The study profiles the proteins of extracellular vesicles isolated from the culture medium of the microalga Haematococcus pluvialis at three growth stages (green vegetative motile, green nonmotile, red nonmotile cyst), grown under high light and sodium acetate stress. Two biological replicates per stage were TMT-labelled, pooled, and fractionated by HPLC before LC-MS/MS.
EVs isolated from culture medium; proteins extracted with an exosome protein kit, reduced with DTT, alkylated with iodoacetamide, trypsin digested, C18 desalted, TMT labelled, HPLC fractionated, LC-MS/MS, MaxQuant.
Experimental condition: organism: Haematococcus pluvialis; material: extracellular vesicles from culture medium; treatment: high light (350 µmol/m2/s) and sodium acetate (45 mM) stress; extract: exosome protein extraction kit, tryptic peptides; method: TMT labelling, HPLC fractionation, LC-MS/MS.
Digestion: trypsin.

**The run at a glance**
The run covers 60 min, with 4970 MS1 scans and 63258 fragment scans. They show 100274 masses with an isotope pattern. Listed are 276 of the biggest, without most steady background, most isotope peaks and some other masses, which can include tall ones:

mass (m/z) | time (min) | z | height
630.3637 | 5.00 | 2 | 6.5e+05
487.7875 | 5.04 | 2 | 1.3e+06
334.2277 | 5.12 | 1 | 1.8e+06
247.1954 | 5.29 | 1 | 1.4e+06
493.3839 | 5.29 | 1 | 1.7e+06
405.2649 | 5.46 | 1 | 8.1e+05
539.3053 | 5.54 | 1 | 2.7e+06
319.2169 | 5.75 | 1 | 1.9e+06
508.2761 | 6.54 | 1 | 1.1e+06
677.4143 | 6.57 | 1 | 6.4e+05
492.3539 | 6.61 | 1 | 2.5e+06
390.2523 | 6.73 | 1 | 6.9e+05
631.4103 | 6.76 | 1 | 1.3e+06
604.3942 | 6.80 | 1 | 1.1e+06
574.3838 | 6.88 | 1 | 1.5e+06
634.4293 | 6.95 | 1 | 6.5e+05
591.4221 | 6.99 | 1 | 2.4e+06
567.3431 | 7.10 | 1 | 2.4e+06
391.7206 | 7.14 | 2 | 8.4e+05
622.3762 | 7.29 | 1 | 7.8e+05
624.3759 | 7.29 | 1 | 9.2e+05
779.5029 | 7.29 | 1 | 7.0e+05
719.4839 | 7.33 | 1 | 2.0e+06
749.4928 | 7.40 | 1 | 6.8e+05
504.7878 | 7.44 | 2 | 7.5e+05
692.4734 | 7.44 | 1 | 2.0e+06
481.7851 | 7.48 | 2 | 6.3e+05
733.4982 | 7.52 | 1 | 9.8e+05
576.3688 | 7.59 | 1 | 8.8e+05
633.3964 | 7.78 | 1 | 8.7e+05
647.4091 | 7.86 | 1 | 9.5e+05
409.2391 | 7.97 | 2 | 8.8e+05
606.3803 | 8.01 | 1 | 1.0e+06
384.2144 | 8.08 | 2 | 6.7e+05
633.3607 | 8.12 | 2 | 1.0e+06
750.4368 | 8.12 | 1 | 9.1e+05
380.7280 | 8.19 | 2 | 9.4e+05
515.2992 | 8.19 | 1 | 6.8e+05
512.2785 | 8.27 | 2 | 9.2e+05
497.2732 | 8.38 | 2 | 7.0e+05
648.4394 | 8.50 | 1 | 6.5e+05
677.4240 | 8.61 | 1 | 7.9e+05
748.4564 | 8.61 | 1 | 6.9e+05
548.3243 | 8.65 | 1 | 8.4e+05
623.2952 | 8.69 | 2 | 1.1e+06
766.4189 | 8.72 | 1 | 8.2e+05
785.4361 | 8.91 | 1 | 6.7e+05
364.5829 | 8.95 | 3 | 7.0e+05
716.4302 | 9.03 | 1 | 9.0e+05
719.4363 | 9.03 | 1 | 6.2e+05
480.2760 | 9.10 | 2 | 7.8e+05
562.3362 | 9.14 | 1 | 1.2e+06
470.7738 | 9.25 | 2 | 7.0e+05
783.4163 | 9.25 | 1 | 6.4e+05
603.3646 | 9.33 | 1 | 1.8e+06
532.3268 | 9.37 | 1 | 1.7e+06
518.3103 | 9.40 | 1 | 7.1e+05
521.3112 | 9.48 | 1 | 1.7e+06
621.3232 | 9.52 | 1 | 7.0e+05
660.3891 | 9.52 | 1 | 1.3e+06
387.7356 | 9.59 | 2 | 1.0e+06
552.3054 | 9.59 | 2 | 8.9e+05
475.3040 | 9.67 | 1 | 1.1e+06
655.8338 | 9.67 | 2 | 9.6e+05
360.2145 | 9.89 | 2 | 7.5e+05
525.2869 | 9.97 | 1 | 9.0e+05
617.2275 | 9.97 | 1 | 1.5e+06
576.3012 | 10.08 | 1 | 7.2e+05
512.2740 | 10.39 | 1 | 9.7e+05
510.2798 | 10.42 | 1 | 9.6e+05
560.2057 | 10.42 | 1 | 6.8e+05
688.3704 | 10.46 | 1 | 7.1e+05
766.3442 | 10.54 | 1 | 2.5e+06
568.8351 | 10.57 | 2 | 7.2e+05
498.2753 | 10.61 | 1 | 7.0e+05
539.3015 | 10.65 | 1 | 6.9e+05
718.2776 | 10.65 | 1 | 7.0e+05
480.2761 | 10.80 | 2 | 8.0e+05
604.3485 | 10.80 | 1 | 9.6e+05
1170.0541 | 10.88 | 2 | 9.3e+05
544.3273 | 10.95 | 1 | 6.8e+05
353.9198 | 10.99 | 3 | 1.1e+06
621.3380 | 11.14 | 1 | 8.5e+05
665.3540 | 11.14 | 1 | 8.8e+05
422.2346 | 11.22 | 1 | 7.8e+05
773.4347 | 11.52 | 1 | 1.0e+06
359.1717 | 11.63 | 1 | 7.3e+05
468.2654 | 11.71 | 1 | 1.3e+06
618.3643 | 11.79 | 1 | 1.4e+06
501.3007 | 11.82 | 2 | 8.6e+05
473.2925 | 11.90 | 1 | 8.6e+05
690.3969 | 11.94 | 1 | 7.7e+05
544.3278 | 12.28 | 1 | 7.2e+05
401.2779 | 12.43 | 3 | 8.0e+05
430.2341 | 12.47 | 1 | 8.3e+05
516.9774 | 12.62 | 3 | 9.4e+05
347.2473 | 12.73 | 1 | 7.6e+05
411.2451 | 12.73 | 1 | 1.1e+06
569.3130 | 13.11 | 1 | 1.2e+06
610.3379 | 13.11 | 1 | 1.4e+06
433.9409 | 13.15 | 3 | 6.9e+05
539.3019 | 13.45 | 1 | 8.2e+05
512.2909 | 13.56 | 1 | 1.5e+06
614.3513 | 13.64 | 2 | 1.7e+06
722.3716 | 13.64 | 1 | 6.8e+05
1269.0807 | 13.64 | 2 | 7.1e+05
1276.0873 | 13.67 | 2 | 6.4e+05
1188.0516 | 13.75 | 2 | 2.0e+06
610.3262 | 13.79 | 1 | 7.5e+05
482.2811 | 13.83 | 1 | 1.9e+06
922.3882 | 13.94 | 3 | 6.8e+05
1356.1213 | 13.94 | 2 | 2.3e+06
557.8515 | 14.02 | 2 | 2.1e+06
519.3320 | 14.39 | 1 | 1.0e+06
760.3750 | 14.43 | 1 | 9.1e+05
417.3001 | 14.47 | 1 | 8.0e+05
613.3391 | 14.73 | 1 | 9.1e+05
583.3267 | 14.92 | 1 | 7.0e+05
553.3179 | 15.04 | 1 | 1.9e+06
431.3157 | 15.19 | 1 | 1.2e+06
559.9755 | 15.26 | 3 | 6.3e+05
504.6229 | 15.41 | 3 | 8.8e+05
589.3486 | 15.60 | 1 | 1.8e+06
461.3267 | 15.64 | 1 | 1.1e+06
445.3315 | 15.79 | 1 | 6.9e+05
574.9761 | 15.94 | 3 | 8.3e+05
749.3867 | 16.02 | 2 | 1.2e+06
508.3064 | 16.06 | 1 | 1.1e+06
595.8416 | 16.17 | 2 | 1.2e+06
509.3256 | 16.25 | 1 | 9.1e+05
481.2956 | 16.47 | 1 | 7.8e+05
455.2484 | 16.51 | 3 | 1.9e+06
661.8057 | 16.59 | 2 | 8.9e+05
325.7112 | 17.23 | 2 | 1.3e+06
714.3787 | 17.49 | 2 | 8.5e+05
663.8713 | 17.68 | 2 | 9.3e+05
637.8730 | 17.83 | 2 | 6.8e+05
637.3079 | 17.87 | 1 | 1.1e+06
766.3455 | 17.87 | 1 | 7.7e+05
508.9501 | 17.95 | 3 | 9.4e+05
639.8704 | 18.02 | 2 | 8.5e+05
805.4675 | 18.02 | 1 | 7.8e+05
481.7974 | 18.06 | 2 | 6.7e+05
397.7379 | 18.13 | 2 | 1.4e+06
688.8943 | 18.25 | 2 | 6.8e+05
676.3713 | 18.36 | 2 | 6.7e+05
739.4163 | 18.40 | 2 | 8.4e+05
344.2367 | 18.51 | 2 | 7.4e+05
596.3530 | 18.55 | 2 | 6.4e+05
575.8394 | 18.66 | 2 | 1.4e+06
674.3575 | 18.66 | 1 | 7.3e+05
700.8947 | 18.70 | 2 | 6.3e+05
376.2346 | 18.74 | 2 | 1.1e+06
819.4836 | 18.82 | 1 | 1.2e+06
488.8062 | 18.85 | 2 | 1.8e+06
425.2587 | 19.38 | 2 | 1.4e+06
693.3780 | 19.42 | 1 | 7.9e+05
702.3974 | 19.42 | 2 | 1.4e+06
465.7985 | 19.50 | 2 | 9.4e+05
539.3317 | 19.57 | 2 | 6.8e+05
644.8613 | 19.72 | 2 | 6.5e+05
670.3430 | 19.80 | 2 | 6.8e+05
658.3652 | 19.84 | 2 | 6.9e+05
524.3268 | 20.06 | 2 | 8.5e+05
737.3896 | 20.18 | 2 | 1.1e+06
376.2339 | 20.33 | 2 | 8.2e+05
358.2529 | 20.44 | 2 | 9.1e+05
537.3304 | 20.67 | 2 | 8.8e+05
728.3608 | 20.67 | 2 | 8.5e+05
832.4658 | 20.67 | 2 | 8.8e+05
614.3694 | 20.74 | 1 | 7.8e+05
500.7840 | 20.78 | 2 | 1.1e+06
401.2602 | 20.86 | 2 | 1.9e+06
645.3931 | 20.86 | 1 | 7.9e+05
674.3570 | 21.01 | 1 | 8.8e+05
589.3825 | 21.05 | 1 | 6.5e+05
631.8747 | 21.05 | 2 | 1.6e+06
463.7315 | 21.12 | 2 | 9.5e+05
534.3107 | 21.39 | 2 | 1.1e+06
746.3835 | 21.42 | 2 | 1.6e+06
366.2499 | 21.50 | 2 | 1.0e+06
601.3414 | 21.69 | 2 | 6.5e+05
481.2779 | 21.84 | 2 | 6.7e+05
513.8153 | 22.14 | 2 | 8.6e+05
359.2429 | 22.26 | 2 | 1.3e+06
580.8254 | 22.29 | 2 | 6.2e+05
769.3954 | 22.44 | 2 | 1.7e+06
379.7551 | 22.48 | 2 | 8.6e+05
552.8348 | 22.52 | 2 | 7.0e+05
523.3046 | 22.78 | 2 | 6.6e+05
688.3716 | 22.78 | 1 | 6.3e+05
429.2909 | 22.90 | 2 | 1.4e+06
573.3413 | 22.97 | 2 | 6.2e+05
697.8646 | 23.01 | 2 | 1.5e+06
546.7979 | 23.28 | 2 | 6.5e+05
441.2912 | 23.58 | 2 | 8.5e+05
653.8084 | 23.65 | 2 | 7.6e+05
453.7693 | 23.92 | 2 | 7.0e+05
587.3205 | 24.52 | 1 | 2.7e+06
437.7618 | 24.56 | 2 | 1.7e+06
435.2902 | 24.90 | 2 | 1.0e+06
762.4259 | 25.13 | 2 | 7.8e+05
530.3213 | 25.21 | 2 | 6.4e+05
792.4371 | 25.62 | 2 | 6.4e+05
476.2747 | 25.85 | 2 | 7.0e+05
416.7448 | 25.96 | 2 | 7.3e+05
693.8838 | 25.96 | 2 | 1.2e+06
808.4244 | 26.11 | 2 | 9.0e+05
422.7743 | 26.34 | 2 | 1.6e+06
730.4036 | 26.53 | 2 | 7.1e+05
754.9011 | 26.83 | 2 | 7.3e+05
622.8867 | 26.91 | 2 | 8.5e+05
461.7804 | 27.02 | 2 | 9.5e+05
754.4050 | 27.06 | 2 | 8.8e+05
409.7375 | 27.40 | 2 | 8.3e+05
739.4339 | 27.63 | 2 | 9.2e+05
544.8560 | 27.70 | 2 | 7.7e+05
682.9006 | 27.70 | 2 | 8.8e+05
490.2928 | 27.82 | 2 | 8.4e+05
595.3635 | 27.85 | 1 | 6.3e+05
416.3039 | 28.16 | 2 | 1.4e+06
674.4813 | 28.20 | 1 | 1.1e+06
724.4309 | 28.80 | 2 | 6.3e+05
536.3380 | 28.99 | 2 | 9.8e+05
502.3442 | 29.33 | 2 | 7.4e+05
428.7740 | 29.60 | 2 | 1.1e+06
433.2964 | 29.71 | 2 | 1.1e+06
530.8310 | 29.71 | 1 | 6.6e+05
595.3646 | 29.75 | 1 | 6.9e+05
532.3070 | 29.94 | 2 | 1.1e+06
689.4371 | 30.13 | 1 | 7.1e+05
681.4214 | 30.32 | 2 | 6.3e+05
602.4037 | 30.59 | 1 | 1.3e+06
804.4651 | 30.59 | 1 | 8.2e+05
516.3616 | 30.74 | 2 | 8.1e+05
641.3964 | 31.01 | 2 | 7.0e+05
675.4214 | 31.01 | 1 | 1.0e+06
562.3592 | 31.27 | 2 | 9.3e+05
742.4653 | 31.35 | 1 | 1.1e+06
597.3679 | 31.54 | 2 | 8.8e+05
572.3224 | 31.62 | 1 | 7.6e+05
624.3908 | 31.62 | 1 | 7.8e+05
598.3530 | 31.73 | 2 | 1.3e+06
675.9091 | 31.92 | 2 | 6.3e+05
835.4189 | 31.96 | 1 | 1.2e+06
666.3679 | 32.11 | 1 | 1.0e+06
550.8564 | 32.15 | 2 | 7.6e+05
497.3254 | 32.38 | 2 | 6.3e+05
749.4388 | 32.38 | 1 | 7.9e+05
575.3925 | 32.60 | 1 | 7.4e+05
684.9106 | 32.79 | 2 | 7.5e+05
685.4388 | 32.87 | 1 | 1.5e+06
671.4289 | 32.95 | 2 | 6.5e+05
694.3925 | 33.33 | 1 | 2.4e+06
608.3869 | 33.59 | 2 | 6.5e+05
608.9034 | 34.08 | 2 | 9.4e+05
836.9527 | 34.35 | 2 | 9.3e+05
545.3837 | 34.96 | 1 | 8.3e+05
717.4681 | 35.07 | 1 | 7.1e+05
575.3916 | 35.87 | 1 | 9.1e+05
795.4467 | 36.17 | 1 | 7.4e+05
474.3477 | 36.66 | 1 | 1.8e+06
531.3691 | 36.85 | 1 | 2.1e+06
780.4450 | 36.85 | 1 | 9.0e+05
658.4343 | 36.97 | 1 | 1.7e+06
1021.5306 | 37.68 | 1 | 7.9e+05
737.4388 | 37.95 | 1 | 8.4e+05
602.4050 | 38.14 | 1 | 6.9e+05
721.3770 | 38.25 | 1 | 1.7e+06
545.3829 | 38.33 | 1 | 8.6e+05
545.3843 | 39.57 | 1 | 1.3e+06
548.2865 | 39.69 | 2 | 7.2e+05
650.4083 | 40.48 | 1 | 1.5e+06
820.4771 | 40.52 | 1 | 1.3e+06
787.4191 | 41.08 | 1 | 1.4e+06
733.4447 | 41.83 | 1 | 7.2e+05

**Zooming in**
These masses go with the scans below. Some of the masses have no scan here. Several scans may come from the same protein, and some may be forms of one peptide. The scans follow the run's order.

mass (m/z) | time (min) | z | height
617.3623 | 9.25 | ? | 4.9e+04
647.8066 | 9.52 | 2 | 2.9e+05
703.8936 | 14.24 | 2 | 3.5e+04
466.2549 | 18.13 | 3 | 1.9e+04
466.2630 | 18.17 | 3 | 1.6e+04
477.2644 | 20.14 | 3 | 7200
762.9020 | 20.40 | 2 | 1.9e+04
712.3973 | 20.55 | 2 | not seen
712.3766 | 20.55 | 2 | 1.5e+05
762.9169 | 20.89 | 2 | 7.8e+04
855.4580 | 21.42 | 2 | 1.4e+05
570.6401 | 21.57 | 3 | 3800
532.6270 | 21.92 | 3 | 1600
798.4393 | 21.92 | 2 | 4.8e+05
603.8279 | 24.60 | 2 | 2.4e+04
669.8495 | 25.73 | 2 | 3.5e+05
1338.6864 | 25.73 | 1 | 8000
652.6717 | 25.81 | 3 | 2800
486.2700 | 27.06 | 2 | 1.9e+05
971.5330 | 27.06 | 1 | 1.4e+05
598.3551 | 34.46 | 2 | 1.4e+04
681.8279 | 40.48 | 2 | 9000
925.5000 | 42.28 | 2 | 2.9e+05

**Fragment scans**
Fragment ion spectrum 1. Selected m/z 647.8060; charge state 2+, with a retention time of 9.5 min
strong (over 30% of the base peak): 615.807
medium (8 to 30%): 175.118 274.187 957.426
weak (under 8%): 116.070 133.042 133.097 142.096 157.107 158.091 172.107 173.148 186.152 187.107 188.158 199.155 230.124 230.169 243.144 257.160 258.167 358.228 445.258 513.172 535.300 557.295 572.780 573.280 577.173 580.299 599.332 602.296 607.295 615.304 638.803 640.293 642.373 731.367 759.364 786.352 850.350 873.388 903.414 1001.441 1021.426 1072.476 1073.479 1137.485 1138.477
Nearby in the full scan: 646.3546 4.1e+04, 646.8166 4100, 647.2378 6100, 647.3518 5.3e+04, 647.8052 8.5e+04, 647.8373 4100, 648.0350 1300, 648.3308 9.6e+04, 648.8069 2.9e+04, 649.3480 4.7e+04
Top hit: [TMT6plex]-GASPGC[Carbamidomethyl]M[Oxidation]DVR
Confidence in the match: 99%
Annotation: y1 175.118, y2 274.187, y7 850.350, b2 358.228, b3 445.258, b5 599.332, b6 759.364, b8 1021.426, y1-H2O 157.107, y1-NH3 158.091, y2-NH3 257.160, y7-CH4SO 786.352, y8-CH4SO 873.388, b8-CH4SO 957.426, a6 731.367, p-CH4SO++ 615.807, p-H2O++ 638.803, int(PGC[Carbamidomethyl]M[Oxidation]D) 577.173, C(cam) immonium 133.042, tag ion 230.169

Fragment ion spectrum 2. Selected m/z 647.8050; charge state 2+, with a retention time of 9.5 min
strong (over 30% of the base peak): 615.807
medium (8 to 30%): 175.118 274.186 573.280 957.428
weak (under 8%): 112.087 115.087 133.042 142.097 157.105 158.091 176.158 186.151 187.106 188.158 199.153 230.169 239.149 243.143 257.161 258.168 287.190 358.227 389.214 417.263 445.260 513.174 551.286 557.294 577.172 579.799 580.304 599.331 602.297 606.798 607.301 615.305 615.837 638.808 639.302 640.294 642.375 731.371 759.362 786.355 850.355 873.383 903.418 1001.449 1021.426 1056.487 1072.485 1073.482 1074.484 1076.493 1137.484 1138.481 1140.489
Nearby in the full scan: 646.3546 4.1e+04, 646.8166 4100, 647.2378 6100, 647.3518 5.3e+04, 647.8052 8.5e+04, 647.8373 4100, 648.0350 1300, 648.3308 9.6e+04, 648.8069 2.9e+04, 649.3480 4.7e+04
Same precursor as scan 1 and at about the same time. Shared peaks include scan 1's b2, b3, b5, b6, b8, y1, y2 and y7.
Top hit: [TMT6plex]-GASPGC[Carbamidomethyl]M[Oxidation]DVR
Confidence in the match: 99%
Annotation: y1 175.118, y2 274.186, y3 389.214, y7 850.355, b1 287.190, b2 358.227, b3 445.260, b5 599.331, b6 759.362, b8 1021.426, y1-NH3 158.091, y2-NH3 257.161, y7-CH4SO 786.355, y8-CH4SO 873.383, b8-CH4SO 957.428, b9-CH4SO 1056.487, a3 417.263, a6 731.371, p-CH4SO++ 615.807, int(PGC[Carbamidomethyl]M[Oxidation]D) 577.172, R-NH3 immonium 112.087, C(cam) immonium 133.042, tag ion 230.169

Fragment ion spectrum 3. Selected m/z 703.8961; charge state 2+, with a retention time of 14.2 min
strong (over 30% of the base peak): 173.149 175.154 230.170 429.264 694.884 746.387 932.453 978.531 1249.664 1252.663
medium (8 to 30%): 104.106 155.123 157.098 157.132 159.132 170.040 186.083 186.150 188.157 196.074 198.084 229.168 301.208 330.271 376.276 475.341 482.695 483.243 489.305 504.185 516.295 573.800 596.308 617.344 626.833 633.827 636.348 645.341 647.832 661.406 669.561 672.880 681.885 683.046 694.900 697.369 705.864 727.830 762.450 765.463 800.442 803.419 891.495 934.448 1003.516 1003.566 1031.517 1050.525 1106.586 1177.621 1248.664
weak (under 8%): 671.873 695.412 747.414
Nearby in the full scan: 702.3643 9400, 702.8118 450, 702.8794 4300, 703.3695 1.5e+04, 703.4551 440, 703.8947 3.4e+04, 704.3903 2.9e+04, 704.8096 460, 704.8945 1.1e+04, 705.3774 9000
Top hit: [TMT6plex]-AQSETGEVK[TMT6plex]
Confidence in the match: 99%
Annotation: y1 376.276, y2 475.341, y4 661.406, y5 762.450, y6 891.495, y7 978.531, y8 1106.586, b1 301.208, b2 429.264, b3 516.295, b4 645.341, b5 746.387, b6 803.419, b7 932.453, b8 1031.517, a4 617.344, a8 1003.516, p-H2O++ 694.900, tag ion 230.170

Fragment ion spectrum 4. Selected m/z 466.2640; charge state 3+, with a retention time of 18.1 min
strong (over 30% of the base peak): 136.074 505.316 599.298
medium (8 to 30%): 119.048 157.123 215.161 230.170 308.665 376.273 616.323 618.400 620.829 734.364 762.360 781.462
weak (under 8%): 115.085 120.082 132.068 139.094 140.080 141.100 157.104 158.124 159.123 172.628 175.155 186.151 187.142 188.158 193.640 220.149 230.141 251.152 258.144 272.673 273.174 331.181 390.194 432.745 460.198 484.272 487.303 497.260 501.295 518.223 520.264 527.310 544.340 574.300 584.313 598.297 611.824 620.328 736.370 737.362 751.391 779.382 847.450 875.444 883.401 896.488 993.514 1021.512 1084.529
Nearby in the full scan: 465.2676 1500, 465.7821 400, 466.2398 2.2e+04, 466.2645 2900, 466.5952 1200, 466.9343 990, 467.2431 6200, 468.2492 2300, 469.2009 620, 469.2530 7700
Top hit: [TMT6plex]-RDDYIEK[TMT6plex]
Confidence in the match: 99%
Annotation: y1 376.273, y2 505.316, y3 618.400, y4 781.462, y5 896.488, b1++ 193.640, b2 501.295, b2++ 251.152, b3 616.323, b3++ 308.665, b4 779.382, b4++ 390.194, b6 1021.512, y2-H2O 487.303, y6-H2O 993.514, y6-H2O++ 497.260, b2-NH3 484.272, b3-NH3 599.298, b4-NH3 762.360, b5-NH3 875.444, a4 751.391, Y immonium 136.074, tag ion 230.170

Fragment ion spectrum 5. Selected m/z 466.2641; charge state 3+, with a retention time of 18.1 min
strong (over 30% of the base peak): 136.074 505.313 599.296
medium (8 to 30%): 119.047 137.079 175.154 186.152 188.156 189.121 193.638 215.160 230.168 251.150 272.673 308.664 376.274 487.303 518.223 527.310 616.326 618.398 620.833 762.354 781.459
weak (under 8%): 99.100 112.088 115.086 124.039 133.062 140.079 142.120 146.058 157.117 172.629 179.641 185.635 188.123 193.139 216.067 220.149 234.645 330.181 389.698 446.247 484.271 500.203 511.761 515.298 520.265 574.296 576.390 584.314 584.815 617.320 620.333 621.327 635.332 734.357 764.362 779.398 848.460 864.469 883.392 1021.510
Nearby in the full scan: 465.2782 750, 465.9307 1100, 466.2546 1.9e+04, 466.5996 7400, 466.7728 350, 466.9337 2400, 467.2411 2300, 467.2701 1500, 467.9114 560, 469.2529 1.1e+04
The same precursor as scan 4 and at about the same time. The peaks in common include scan 4's b2++, b3, b3++, b6, y1, y2, y3 and y4.
Top hit: [TMT6plex]-RDDYIEK[TMT6plex]
Confidence in the match: 99%
Annotation: y1 376.274, y2 505.313, y3 618.398, y4 781.459, b1++ 193.638, b2++ 251.150, b3 616.326, b3++ 308.664, b6 1021.510, y2-H2O 487.303, b2-NH3 484.271, b3-NH3 599.296, b4-NH3 762.354, Y immonium 136.074, tag ion 230.168, Y immonium iso1 137.079

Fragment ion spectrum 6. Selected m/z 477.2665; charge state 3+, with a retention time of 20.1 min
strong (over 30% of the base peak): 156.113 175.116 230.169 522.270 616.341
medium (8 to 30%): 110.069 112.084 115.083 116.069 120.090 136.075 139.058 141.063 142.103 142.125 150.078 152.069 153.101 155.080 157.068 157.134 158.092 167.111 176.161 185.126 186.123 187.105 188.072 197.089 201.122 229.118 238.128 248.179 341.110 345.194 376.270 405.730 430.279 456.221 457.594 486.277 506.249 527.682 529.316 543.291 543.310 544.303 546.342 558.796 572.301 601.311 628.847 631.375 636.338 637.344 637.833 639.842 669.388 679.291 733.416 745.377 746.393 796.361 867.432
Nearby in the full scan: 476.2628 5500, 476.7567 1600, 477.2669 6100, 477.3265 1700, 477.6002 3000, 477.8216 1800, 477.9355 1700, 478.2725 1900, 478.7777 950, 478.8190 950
Top hit: [TMT6plex]-DLAREGGDVIR
Confidence in the match: 95%
Annotation: y1 175.116, y6 616.341, y7 745.377, y10++ 543.310, b1 345.194, b3 529.316, b8++ 522.270, y1-NH3 158.092, a2 430.279, tag ion 230.169

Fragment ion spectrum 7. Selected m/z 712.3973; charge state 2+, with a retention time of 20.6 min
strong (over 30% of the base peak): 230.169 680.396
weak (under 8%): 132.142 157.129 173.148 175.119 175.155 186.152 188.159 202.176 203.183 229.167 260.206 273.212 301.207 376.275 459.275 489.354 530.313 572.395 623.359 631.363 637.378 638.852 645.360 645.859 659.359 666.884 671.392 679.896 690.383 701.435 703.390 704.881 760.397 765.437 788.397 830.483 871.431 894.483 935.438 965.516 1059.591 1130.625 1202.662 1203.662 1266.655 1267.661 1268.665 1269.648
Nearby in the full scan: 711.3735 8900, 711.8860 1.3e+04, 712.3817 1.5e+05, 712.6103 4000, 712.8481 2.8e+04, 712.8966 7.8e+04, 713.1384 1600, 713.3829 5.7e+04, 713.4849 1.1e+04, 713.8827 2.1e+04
Top hit: [TMT6plex]-AGTAEEM[Oxidation]LK[TMT6plex]
Confidence in the match: 90%
Annotation: y1 376.275, y2 489.354, y4 765.437, y5 894.483, y6 965.516, b1 301.207, b3 459.275, b4 530.313, b5 659.359, b6 788.397, b7 935.438, y3-CH4SO 572.395, y4-CH4SO 701.435, y5-CH4SO 830.483, y8-CH4SO 1059.591, b7-CH4SO 871.431, a1 273.212, a5 631.363, p-CH4SO++ 680.396, p-H2O++ 703.390, tag ion 230.169

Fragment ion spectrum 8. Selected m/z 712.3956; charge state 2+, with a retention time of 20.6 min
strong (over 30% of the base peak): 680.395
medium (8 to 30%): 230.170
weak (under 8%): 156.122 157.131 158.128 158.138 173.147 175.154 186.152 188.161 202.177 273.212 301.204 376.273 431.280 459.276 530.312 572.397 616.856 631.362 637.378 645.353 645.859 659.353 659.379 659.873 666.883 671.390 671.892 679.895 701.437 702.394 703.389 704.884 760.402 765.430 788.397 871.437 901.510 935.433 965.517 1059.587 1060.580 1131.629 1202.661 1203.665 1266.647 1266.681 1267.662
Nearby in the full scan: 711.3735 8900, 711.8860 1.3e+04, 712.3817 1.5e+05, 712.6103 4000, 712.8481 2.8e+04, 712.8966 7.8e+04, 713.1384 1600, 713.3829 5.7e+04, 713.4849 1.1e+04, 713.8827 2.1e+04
Same precursor as scan 7 and at about the same time. The peaks in common include scan 7's b3, b4, b5, b6, b7, y1, y4 and y6.
Top hit: [TMT6plex]-AGTAEEM[Oxidation]LK[TMT6plex]
Confidence in the match: 90%
Annotation: y1 376.273, y4 765.430, y6 965.517, b1 301.204, b3 459.276, b4 530.312, b5 659.353, b6 788.397, b7 935.433, y3-CH4SO 572.397, y4-CH4SO 701.437, y8-CH4SO 1059.587, b7-CH4SO 871.437, a1 273.212, a3 431.280, a5 631.362, a6 760.402, p-CH4SO++ 680.395, p-H2O++ 703.389, tag ion 230.170

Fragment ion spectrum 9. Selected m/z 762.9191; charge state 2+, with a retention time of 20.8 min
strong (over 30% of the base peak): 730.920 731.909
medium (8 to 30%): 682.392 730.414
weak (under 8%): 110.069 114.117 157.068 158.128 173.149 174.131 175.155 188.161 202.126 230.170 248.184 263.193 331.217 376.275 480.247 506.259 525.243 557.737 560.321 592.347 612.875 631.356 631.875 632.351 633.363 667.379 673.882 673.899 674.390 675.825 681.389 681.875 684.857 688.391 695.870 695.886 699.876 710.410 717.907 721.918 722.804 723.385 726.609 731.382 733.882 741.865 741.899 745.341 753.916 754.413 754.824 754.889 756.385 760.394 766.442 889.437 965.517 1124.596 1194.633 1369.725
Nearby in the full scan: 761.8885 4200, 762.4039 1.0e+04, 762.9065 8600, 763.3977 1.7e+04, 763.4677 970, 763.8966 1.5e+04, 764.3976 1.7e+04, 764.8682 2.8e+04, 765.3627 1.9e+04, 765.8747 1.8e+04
Compared with scan 7, this peptide measures about 101.04 Da heavier. Shared peaks include scan 7's y1 and y6. Shifted by that mass: scan 7's b3 to 560.321 (b4 here), b4 to 631.356 (b5 here), b5 to 760.394 (b6 here), b6 to 889.437 (b7 here).
Top hit: [TMT6plex]-TAGTAEEM[Oxidation]LK[TMT6plex]
Confidence in the match: 70%
Annotation: y1 376.275, y6 965.517, y9 1194.633, b1 331.217, b4 560.321, b5 631.356, b6 760.394, b7 889.437, p-CH4SO++ 730.920, p-H2O++ 753.916, p-NH3++ 754.413, tag ion 230.170

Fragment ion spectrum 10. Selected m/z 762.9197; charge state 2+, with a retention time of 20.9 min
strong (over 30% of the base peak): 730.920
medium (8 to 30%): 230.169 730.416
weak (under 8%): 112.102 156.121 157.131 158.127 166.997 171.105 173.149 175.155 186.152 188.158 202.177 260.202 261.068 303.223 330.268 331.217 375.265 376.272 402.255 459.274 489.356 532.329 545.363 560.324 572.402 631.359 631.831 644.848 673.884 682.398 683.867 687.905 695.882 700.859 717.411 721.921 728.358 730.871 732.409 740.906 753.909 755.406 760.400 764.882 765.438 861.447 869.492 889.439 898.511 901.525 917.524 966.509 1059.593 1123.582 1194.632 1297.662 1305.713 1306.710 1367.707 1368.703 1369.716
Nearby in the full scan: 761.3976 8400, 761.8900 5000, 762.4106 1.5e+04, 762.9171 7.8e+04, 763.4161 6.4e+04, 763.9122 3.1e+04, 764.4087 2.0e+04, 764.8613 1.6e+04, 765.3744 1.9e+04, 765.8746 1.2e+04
Relative to scan 7, this peptide measures about 101.04 Da heavier. Recurring here: scan 7's y1, y2 and y4. Shifted by that mass: that scan's b1 to 402.255 (b2 here), b3 to 560.324 (b4 here), b4 to 631.359 (b5 here), b5 to 760.400 (b6 here), b6 to 889.439 (b7 here).
Top hit: [TMT6plex]-TAGTAEEM[Oxidation]LK[TMT6plex]
Confidence in the match: 99%
Annotation: y1 376.272, y2 489.356, y4 765.438, y8 1123.582, y9 1194.632, b1 331.217, b2 402.255, b3 459.274, b4 560.324, b5 631.359, b6 760.400, b7 889.439, a1 303.223, a4 532.329, a6 732.409, a7 861.447, p-CH4SO++ 730.920, p-H2O++ 753.909, tag ion 230.169

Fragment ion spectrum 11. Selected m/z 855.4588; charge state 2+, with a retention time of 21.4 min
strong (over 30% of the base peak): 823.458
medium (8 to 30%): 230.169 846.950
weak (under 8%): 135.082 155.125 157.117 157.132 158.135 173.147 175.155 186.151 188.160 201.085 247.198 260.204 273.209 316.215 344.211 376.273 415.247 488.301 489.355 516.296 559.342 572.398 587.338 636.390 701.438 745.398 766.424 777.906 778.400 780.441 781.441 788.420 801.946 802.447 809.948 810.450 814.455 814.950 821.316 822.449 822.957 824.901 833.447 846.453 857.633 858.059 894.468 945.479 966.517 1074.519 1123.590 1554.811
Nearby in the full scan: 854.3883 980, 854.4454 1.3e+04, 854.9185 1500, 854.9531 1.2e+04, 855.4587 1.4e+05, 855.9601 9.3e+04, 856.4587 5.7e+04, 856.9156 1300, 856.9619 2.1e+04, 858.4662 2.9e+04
Compared with scan 10, this peptide measures about 185.08 Da heavier. Shared peaks include that scan's y1, y2 and y8. Shifted by that mass: scan 10's b1 to 516.296 (b3 here), b2 to 587.338 (b4 here), b4 to 745.398 (b6 here), b6 to 945.479 (b8 here), b7 to 1074.519 (b9 here).
Top hit: [TMT6plex]-NATAGTAEEM[Oxidation]LK[TMT6plex]
Confidence in the match: 99%
Annotation: y1 376.273, y2 489.355, y3 636.390, y5 894.468, y8 1123.590, b1 344.211, b2 415.247, b3 516.296, b4 587.338, b6 745.398, b8 945.479, b9 1074.519, y4-CH4SO 701.438, a1 316.215, a3 488.301, p-CH4SO++ 823.458, p-H2O++ 846.453, p-NH3++ 846.950, tag ion 230.169

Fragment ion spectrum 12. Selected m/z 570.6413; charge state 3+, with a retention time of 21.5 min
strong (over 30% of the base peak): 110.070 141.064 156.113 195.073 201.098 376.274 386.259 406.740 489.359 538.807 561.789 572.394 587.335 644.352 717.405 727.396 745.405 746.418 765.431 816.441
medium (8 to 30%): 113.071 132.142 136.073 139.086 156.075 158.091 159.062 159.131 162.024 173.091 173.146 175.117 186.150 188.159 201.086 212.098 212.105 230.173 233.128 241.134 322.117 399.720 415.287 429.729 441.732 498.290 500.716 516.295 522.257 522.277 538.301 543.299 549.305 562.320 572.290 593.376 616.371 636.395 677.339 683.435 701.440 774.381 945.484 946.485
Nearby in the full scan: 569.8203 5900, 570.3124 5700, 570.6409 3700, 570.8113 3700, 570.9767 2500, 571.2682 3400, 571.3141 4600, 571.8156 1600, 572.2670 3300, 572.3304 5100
Same neutral mass as scan 11, at another charge and at about the same time. Recurring here: scan 11's b3, b4, b6, b8, y1, y2 and y3.
Top hit: [TMT6plex]-NATAGTAEEM[Oxidation]LK[TMT6plex]
Confidence in the match: 99%
Annotation: y1 376.274, y2 489.359, y3 636.395, y4 765.431, b3 516.295, b4 587.335, b5 644.352, b6 745.405, b7 816.441, b8 945.484, y3-CH4SO 572.394, y4-CH4SO 701.440, b3-H2O 498.290, b6-H2O 727.396, a6 717.405, p-CH4SO+++ 549.305

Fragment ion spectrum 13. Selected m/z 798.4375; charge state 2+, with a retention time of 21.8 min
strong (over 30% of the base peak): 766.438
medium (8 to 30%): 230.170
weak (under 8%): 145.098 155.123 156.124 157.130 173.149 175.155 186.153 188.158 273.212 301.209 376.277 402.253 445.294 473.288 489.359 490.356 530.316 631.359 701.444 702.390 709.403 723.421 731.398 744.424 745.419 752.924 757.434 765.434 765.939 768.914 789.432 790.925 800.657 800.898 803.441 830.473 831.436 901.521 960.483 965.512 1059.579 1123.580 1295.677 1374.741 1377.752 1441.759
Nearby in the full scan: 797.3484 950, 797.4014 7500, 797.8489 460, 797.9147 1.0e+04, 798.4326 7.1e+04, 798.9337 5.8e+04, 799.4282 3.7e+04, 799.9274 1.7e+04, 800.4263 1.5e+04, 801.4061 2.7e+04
Against scan 10, the neutral mass is about 71.04 Da heavier. The peaks in common include that scan's y1, y2, y4 and y8. Shifted by that mass: scan 10's b1 to 402.253 (b2 here), b2 to 473.288 (b3 here), b3 to 530.316 (b4 here), b4 to 631.359 (b5 here), b5 to 702.390 (b6 here).
Top hit: [TMT6plex]-ATAGTAEEM[Oxidation]LK[TMT6plex]
Confidence in the match: 99%
Annotation: y1 376.277, y2 489.359, y4 765.434, y6 965.512, y8 1123.580, y10 1295.677, b1 301.209, b2 402.253, b3 473.288, b4 530.316, b5 631.359, b6 702.390, b7 831.436, b8 960.483, y5-CH4SO 830.473, y6-CH4SO 901.521, y8-CH4SO 1059.579, a1 273.212, a3 445.294, a7 803.441, p-CH4SO++ 766.438, p-H2O++ 789.432, tag ion 230.170

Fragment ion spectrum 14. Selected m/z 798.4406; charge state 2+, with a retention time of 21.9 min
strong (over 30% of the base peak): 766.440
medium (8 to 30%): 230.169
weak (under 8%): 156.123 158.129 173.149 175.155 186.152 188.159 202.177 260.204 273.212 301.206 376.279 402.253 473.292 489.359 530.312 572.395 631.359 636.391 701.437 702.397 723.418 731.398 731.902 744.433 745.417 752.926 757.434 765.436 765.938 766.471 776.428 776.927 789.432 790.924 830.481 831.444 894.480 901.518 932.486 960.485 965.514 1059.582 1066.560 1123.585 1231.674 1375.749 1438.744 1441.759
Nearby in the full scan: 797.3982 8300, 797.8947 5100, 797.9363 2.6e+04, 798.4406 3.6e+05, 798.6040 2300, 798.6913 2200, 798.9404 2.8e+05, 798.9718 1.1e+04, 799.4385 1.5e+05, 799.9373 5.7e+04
Same precursor as scan 13 and at about the same time. The peaks in common include that scan's b6, b7, b8, y1, y2, y4, y6 and y8.
Top hit: [TMT6plex]-ATAGTAEEM[Oxidation]LK[TMT6plex]
Confidence in the match: 99%
Annotation: y1 376.279, y2 489.359, y3 636.391, y4 765.436, y5 894.480, y6 965.514, y7 1066.560, y8 1123.585, b1 301.206, b2 402.253, b3 473.292, b4 530.312, b5 631.359, b6 702.397, b7 831.444, b8 960.485, y3-CH4SO 572.395, y4-CH4SO 701.437, y5-CH4SO 830.481, y6-CH4SO 901.518, y8-CH4SO 1059.582, y10-CH4SO 1231.674, a1 273.212, a8 932.486, p-CH4SO++ 766.440, p-H2O++ 789.432, tag ion 230.169

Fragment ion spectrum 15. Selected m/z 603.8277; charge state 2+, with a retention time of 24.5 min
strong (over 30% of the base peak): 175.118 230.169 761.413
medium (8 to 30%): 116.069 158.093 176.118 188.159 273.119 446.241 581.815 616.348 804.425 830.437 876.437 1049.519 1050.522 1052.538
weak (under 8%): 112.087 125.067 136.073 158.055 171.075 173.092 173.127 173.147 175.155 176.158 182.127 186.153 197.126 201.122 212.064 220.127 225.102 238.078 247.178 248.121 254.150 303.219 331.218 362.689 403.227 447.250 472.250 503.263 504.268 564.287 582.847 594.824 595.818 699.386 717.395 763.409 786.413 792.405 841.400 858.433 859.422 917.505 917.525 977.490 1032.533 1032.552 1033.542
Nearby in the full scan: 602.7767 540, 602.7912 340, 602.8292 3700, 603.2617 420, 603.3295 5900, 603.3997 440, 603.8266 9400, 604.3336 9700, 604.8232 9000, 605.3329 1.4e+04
Top hit: [TMT6plex]-TDGLTSLDR
Confidence in the match: 99%
Annotation: y1 175.118, y3 403.227, y7 761.413, y8 876.437, b1 331.218, b2 446.241, b3 503.263, b4 616.348, b5 717.395, b6 804.425, b7 917.505, b8 1032.533, y1-NH3 158.093, y2-NH3 273.119, y4-H2O 472.250, y8-H2O 858.433, b5-H2O 699.386, b6-H2O 786.413, a1 303.219, p-H2O++ 594.824, int(SL-CO) 173.127, int(SL) 201.122, R-NH3 immonium 112.087, tag ion 230.169

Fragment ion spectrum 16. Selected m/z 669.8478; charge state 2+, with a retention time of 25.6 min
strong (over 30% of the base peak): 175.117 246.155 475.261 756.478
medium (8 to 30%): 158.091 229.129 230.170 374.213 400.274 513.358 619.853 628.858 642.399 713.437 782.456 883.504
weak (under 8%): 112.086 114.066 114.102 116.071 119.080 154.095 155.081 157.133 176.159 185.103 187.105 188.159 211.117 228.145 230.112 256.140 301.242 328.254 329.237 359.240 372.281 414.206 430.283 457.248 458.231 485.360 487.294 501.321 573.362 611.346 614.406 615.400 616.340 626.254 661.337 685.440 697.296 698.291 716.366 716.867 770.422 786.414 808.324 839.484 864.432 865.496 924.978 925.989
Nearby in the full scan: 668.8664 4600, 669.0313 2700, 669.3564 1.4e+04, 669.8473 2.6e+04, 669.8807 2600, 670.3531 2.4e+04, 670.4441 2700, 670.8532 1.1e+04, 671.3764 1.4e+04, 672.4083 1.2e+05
Top hit: [TMT6plex]-VALEAC[Trioxidation]TQAR
Confidence in the match: 90%
Annotation: y1 175.117, y2 246.155, y3 374.213, y4 475.261, y5 626.254, y6 697.296, b1 329.237, b2 400.274, b3 513.358, b4 642.399, b5 713.437, b6 864.432, y1-NH3 158.091, y2-H2O 228.145, y2-NH3 229.129, y4-H2O 457.248, y4-NH3 458.231, y7-H2O 808.324, a1 301.242, a2 372.281, a3 485.360, a4 614.406, a5 685.440, p-NH3++ 661.337, int(TQ) 230.112, R-NH3 immonium 112.086, tag ion 230.170

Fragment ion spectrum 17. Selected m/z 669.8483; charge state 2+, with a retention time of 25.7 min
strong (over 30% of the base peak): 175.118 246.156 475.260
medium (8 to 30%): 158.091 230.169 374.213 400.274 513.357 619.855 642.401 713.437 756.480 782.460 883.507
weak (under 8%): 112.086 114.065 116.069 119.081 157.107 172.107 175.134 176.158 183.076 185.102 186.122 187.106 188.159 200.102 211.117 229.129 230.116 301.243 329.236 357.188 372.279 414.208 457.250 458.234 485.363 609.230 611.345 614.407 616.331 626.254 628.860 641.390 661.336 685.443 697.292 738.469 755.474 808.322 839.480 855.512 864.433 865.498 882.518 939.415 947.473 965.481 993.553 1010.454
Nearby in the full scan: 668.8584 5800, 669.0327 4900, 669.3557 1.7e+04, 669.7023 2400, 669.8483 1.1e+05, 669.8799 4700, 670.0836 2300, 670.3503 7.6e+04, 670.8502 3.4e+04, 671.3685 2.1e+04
The same precursor as scan 16 and at about the same time. The peaks in common include scan 16's b5, b6, y1, y2, y3, y4, y5 and y6.
Top hit: [TMT6plex]-VALEAC[Trioxidation]TQAR
Confidence in the match: 90%
Annotation: y1 175.118, y2 246.156, y3 374.213, y4 475.260, y5 626.254, y6 697.292, y8 939.415, y9 1010.454, b1 329.236, b2 400.274, b3 513.357, b4 642.401, b5 713.437, b6 864.433, b7 965.481, y1-H2O 157.107, y1-NH3 158.091, y2-NH3 229.129, y3-NH3 357.188, y4-H2O 457.250, y4-NH3 458.234, y5-NH3 609.230, y7-H2O 808.322, b7-H2O 947.473, a1 301.243, a2 372.279, a3 485.363, a4 614.407, a5 685.443, p-NH3++ 661.336, int(QA-CO) 172.107, int(QA) 200.102, R-NH3 immonium 112.086, tag ion 230.169

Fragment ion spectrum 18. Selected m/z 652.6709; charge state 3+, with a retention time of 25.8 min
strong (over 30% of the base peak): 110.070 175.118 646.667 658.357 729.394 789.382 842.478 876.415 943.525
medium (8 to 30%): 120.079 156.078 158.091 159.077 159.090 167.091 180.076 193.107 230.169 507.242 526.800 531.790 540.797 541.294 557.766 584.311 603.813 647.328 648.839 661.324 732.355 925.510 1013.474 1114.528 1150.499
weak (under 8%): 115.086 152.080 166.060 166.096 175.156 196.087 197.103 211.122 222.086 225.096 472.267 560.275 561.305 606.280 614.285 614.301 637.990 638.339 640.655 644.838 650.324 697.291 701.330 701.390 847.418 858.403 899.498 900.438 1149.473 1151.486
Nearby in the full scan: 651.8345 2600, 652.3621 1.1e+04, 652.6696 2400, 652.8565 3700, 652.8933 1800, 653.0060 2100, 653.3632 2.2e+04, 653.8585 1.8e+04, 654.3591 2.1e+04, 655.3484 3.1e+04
Top hit: [TMT6plex]-AIEDALTHSGATGGEAAR
Confidence in the match: 99%
Annotation: y1 175.118, y6 560.275, y7 661.324, y8 732.355, y9 789.382, y10 876.415, y11 1013.474, y11++ 507.242, y12 1114.528, y12++ 557.766, y13++ 614.301, b4 658.357, b5 729.394, b6 842.478, b7 943.525, b8++ 540.797, b9++ 584.311, y1-NH3 158.091, y10-H2O 858.403, b7-H2O 925.510, b8-H2O++ 531.790, b10-H2O++ 603.813, p-H2O+++ 646.667, int(TG) 159.077, int(HS-CO) 197.103, int(HS) 225.096, H immonium 110.070, tag ion 230.169

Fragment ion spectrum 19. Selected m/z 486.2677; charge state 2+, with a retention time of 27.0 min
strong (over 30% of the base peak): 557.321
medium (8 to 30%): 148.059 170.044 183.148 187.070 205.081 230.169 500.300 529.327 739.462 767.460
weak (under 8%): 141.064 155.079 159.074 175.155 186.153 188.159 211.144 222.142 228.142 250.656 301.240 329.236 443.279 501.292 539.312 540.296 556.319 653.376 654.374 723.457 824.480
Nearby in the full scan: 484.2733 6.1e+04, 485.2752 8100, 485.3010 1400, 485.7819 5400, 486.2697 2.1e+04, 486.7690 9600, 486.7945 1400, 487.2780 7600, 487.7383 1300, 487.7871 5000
Top hit: [TMT6plex]-VNGGPLGE
Confidence in the match: 99%
Annotation: y1 148.059, y2 205.081, b1 329.236, b2 443.279, b3 500.300, b4 557.321, b5 654.374, b6 767.460, b7 824.480, y2-H2O 187.070, b4-H2O 539.312, b4-NH3 540.296, a1 301.240, a4 529.327, a6 739.462, int(GP) 155.079, int(PL-CO) 183.148, int(PL) 211.144, tag ion 230.169

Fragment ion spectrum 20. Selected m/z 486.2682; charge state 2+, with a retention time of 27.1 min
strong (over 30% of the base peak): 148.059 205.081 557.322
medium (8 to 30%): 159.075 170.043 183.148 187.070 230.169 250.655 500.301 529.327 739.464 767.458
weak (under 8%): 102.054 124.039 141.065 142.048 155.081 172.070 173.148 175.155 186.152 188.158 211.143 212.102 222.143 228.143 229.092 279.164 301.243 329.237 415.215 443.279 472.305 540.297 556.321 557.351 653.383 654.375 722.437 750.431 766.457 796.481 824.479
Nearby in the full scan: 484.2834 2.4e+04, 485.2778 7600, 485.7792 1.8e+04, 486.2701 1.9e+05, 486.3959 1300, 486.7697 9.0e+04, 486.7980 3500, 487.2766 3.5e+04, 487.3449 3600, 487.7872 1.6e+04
Same precursor as scan 19 and at about the same time. Recurring here: that scan's b2, b3, b4, b5, b6, b7, y1 and y2.
Top hit: [TMT6plex]-VNGGPLGE
Confidence in the match: 99%
Annotation: y1 148.059, y2 205.081, y4 415.215, b1 329.237, b2 443.279, b3 500.301, b4 557.322, b5 654.375, b6 767.458, b7 824.479, y2-H2O 187.070, b4-NH3 540.297, b6-NH3 750.431, a1 301.243, a3 472.305, a4 529.327, a6 739.464, a7 796.481, int(GP) 155.081, int(NG) 172.070, int(PL-CO) 183.148, int(PL) 211.143, int(GGP) 212.102, int(NGG) 229.092, E immonium 102.054, tag ion 230.169

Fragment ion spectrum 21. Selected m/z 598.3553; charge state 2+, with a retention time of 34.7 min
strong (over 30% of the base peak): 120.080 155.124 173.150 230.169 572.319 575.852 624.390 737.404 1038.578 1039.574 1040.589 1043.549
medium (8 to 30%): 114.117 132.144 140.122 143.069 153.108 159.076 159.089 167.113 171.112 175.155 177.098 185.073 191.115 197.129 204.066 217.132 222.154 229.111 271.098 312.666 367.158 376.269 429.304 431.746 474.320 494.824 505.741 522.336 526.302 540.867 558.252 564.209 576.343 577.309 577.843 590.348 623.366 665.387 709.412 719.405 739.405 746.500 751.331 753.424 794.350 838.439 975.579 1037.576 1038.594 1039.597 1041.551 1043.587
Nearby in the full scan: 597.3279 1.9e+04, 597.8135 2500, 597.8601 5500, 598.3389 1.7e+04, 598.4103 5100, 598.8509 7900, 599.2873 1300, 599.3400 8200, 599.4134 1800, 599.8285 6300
Top hit: [TMT6plex]-GGLDFTK[TMT6plex]
Confidence in the match: 90%
Annotation: y1 376.269, y3 624.390, y4 739.405, b4 572.319, b5 719.405, a3 429.304, F immonium 120.080, tag ion 230.169

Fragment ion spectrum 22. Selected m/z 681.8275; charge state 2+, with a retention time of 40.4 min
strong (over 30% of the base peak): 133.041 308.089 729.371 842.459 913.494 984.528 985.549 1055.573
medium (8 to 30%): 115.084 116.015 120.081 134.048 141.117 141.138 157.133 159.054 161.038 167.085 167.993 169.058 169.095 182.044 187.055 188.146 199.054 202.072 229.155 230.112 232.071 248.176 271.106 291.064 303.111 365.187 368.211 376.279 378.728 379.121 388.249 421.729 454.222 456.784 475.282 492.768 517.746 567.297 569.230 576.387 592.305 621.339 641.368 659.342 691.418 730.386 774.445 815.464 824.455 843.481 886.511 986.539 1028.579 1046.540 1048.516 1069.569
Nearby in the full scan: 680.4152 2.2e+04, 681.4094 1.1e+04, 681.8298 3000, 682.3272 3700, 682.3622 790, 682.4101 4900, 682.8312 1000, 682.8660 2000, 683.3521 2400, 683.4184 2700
Top hit: [TMT6plex]-WSPELAAAC[Carbamidomethyl]E
Confidence in the match: 98%
Annotation: y2 308.089, y3 379.121, b4 729.371, b5 842.459, b6 913.494, b7 984.528, b8 1055.573, b5-H2O 824.455, a1 388.249, a2 475.282, int(AAC[Carbamidomethyl]) 303.111, C(cam) immonium 133.041

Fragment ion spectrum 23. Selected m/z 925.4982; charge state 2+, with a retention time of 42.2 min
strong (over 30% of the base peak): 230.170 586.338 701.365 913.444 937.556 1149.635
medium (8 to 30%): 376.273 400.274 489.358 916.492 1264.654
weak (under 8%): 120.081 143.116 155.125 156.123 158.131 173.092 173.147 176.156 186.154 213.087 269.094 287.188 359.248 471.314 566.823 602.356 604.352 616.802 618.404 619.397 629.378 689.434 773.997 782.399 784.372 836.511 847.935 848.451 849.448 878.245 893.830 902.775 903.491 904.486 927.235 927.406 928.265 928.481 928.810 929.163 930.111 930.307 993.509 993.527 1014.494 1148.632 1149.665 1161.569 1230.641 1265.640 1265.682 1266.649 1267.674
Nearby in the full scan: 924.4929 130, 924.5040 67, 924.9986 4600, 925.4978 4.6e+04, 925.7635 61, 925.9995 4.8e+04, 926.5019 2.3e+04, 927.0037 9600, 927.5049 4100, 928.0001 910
Top hit: [TMT6plex]-GLADDPDTFAELK[TMT6plex]
Confidence in the match: 99%
Annotation: y1 376.273, y2 489.358, y3 618.404, y4 689.434, y5 836.511, y6 937.556, y8 1149.635, y9 1264.654, y12++ 782.399, b1 287.188, b2 400.274, b3 471.314, b4 586.338, b5 701.365, b7 913.444, b8 1014.494, b9 1161.569, y1-NH3 359.248, p-H2O++ 916.492, int(DP) 213.087, F immonium 120.081, tag ion 230.170

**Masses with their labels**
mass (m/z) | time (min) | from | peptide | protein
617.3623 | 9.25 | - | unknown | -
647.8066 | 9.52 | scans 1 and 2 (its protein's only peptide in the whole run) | [TMT6plex]-GASPGC[Carbamidomethyl]M[Oxidation]DVR | Uncharacterized protein (A0A699ZAX8) (rests on one peptide)
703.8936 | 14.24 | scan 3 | [TMT6plex]-AQSETGEVK[TMT6plex] | rbcL
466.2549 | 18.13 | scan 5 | [TMT6plex]-RDDYIEK[TMT6plex] | rbcL
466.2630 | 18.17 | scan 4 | [TMT6plex]-RDDYIEK[TMT6plex] | rbcL
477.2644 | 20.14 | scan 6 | [TMT6plex]-DLAREGGDVIR | rbcL
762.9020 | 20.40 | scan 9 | [TMT6plex]-TAGTAEEM[Oxidation]LK[TMT6plex] (uncertain) | rbcL, if the peptide is right
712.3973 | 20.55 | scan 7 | [TMT6plex]-AGTAEEM[Oxidation]LK[TMT6plex] | rbcL
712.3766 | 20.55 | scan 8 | [TMT6plex]-AGTAEEM[Oxidation]LK[TMT6plex] | rbcL
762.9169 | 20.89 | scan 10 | [TMT6plex]-TAGTAEEM[Oxidation]LK[TMT6plex] | rbcL
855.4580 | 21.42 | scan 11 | [TMT6plex]-NATAGTAEEM[Oxidation]LK[TMT6plex] | rbcL
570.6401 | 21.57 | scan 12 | [TMT6plex]-NATAGTAEEM[Oxidation]LK[TMT6plex] | rbcL
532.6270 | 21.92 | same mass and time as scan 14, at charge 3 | [TMT6plex]-ATAGTAEEM[Oxidation]LK[TMT6plex] | rbcL
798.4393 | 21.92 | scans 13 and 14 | [TMT6plex]-ATAGTAEEM[Oxidation]LK[TMT6plex] | rbcL
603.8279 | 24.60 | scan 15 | [TMT6plex]-TDGLTSLDR | rbcL
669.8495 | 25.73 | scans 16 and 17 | [TMT6plex]-VALEAC[Trioxidation]TQAR | rbcL
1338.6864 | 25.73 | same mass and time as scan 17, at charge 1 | [TMT6plex]-VALEAC[Trioxidation]TQAR | rbcL
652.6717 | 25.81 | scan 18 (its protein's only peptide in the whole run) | [TMT6plex]-AIEDALTHSGATGGEAAR | Suppressor of forked domain-containing protein (A0A6A0A1E7) (rests on one peptide)
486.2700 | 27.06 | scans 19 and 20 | [TMT6plex]-VNGGPLGE | Chlorophyll a-b binding protein, chloroplastic (A0A699ZLS5)
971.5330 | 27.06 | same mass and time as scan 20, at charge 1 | [TMT6plex]-VNGGPLGE | Chlorophyll a-b binding protein, chloroplastic (A0A699ZLS5)
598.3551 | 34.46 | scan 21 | [TMT6plex]-GGLDFTK[TMT6plex] | rbcL
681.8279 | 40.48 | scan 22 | [TMT6plex]-WSPELAAAC[Carbamidomethyl]E | rbcL
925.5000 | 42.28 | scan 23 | [TMT6plex]-GLADDPDTFAELK[TMT6plex] | Chlorophyll a-b binding protein, chloroplastic (A0A699ZLS5)

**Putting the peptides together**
- Scans 3, 4, 5, 6, 7, 8, 10, 11, 12, 13, 14, 15, 16, 17, 21 and 22: 11 peptides of Ribulose bisphosphate carboxylase large chain (rbcL, B7U6F7, Haematococcus lacustris). These scans cover residues 71-79, 195-201, 228-236, 241-252, 350-356, 422-431, 436-446 and 451-460 of its 476 residues. Scan 9 may belong here too.
- Scans 19, 20 and 23: 2 peptides of Chlorophyll a-b binding protein, chloroplastic (HaLaN_17690, A0A699ZLS5, Haematococcus lacustris). These scans cover residues 166-173 and 188-200 of its 255 residues.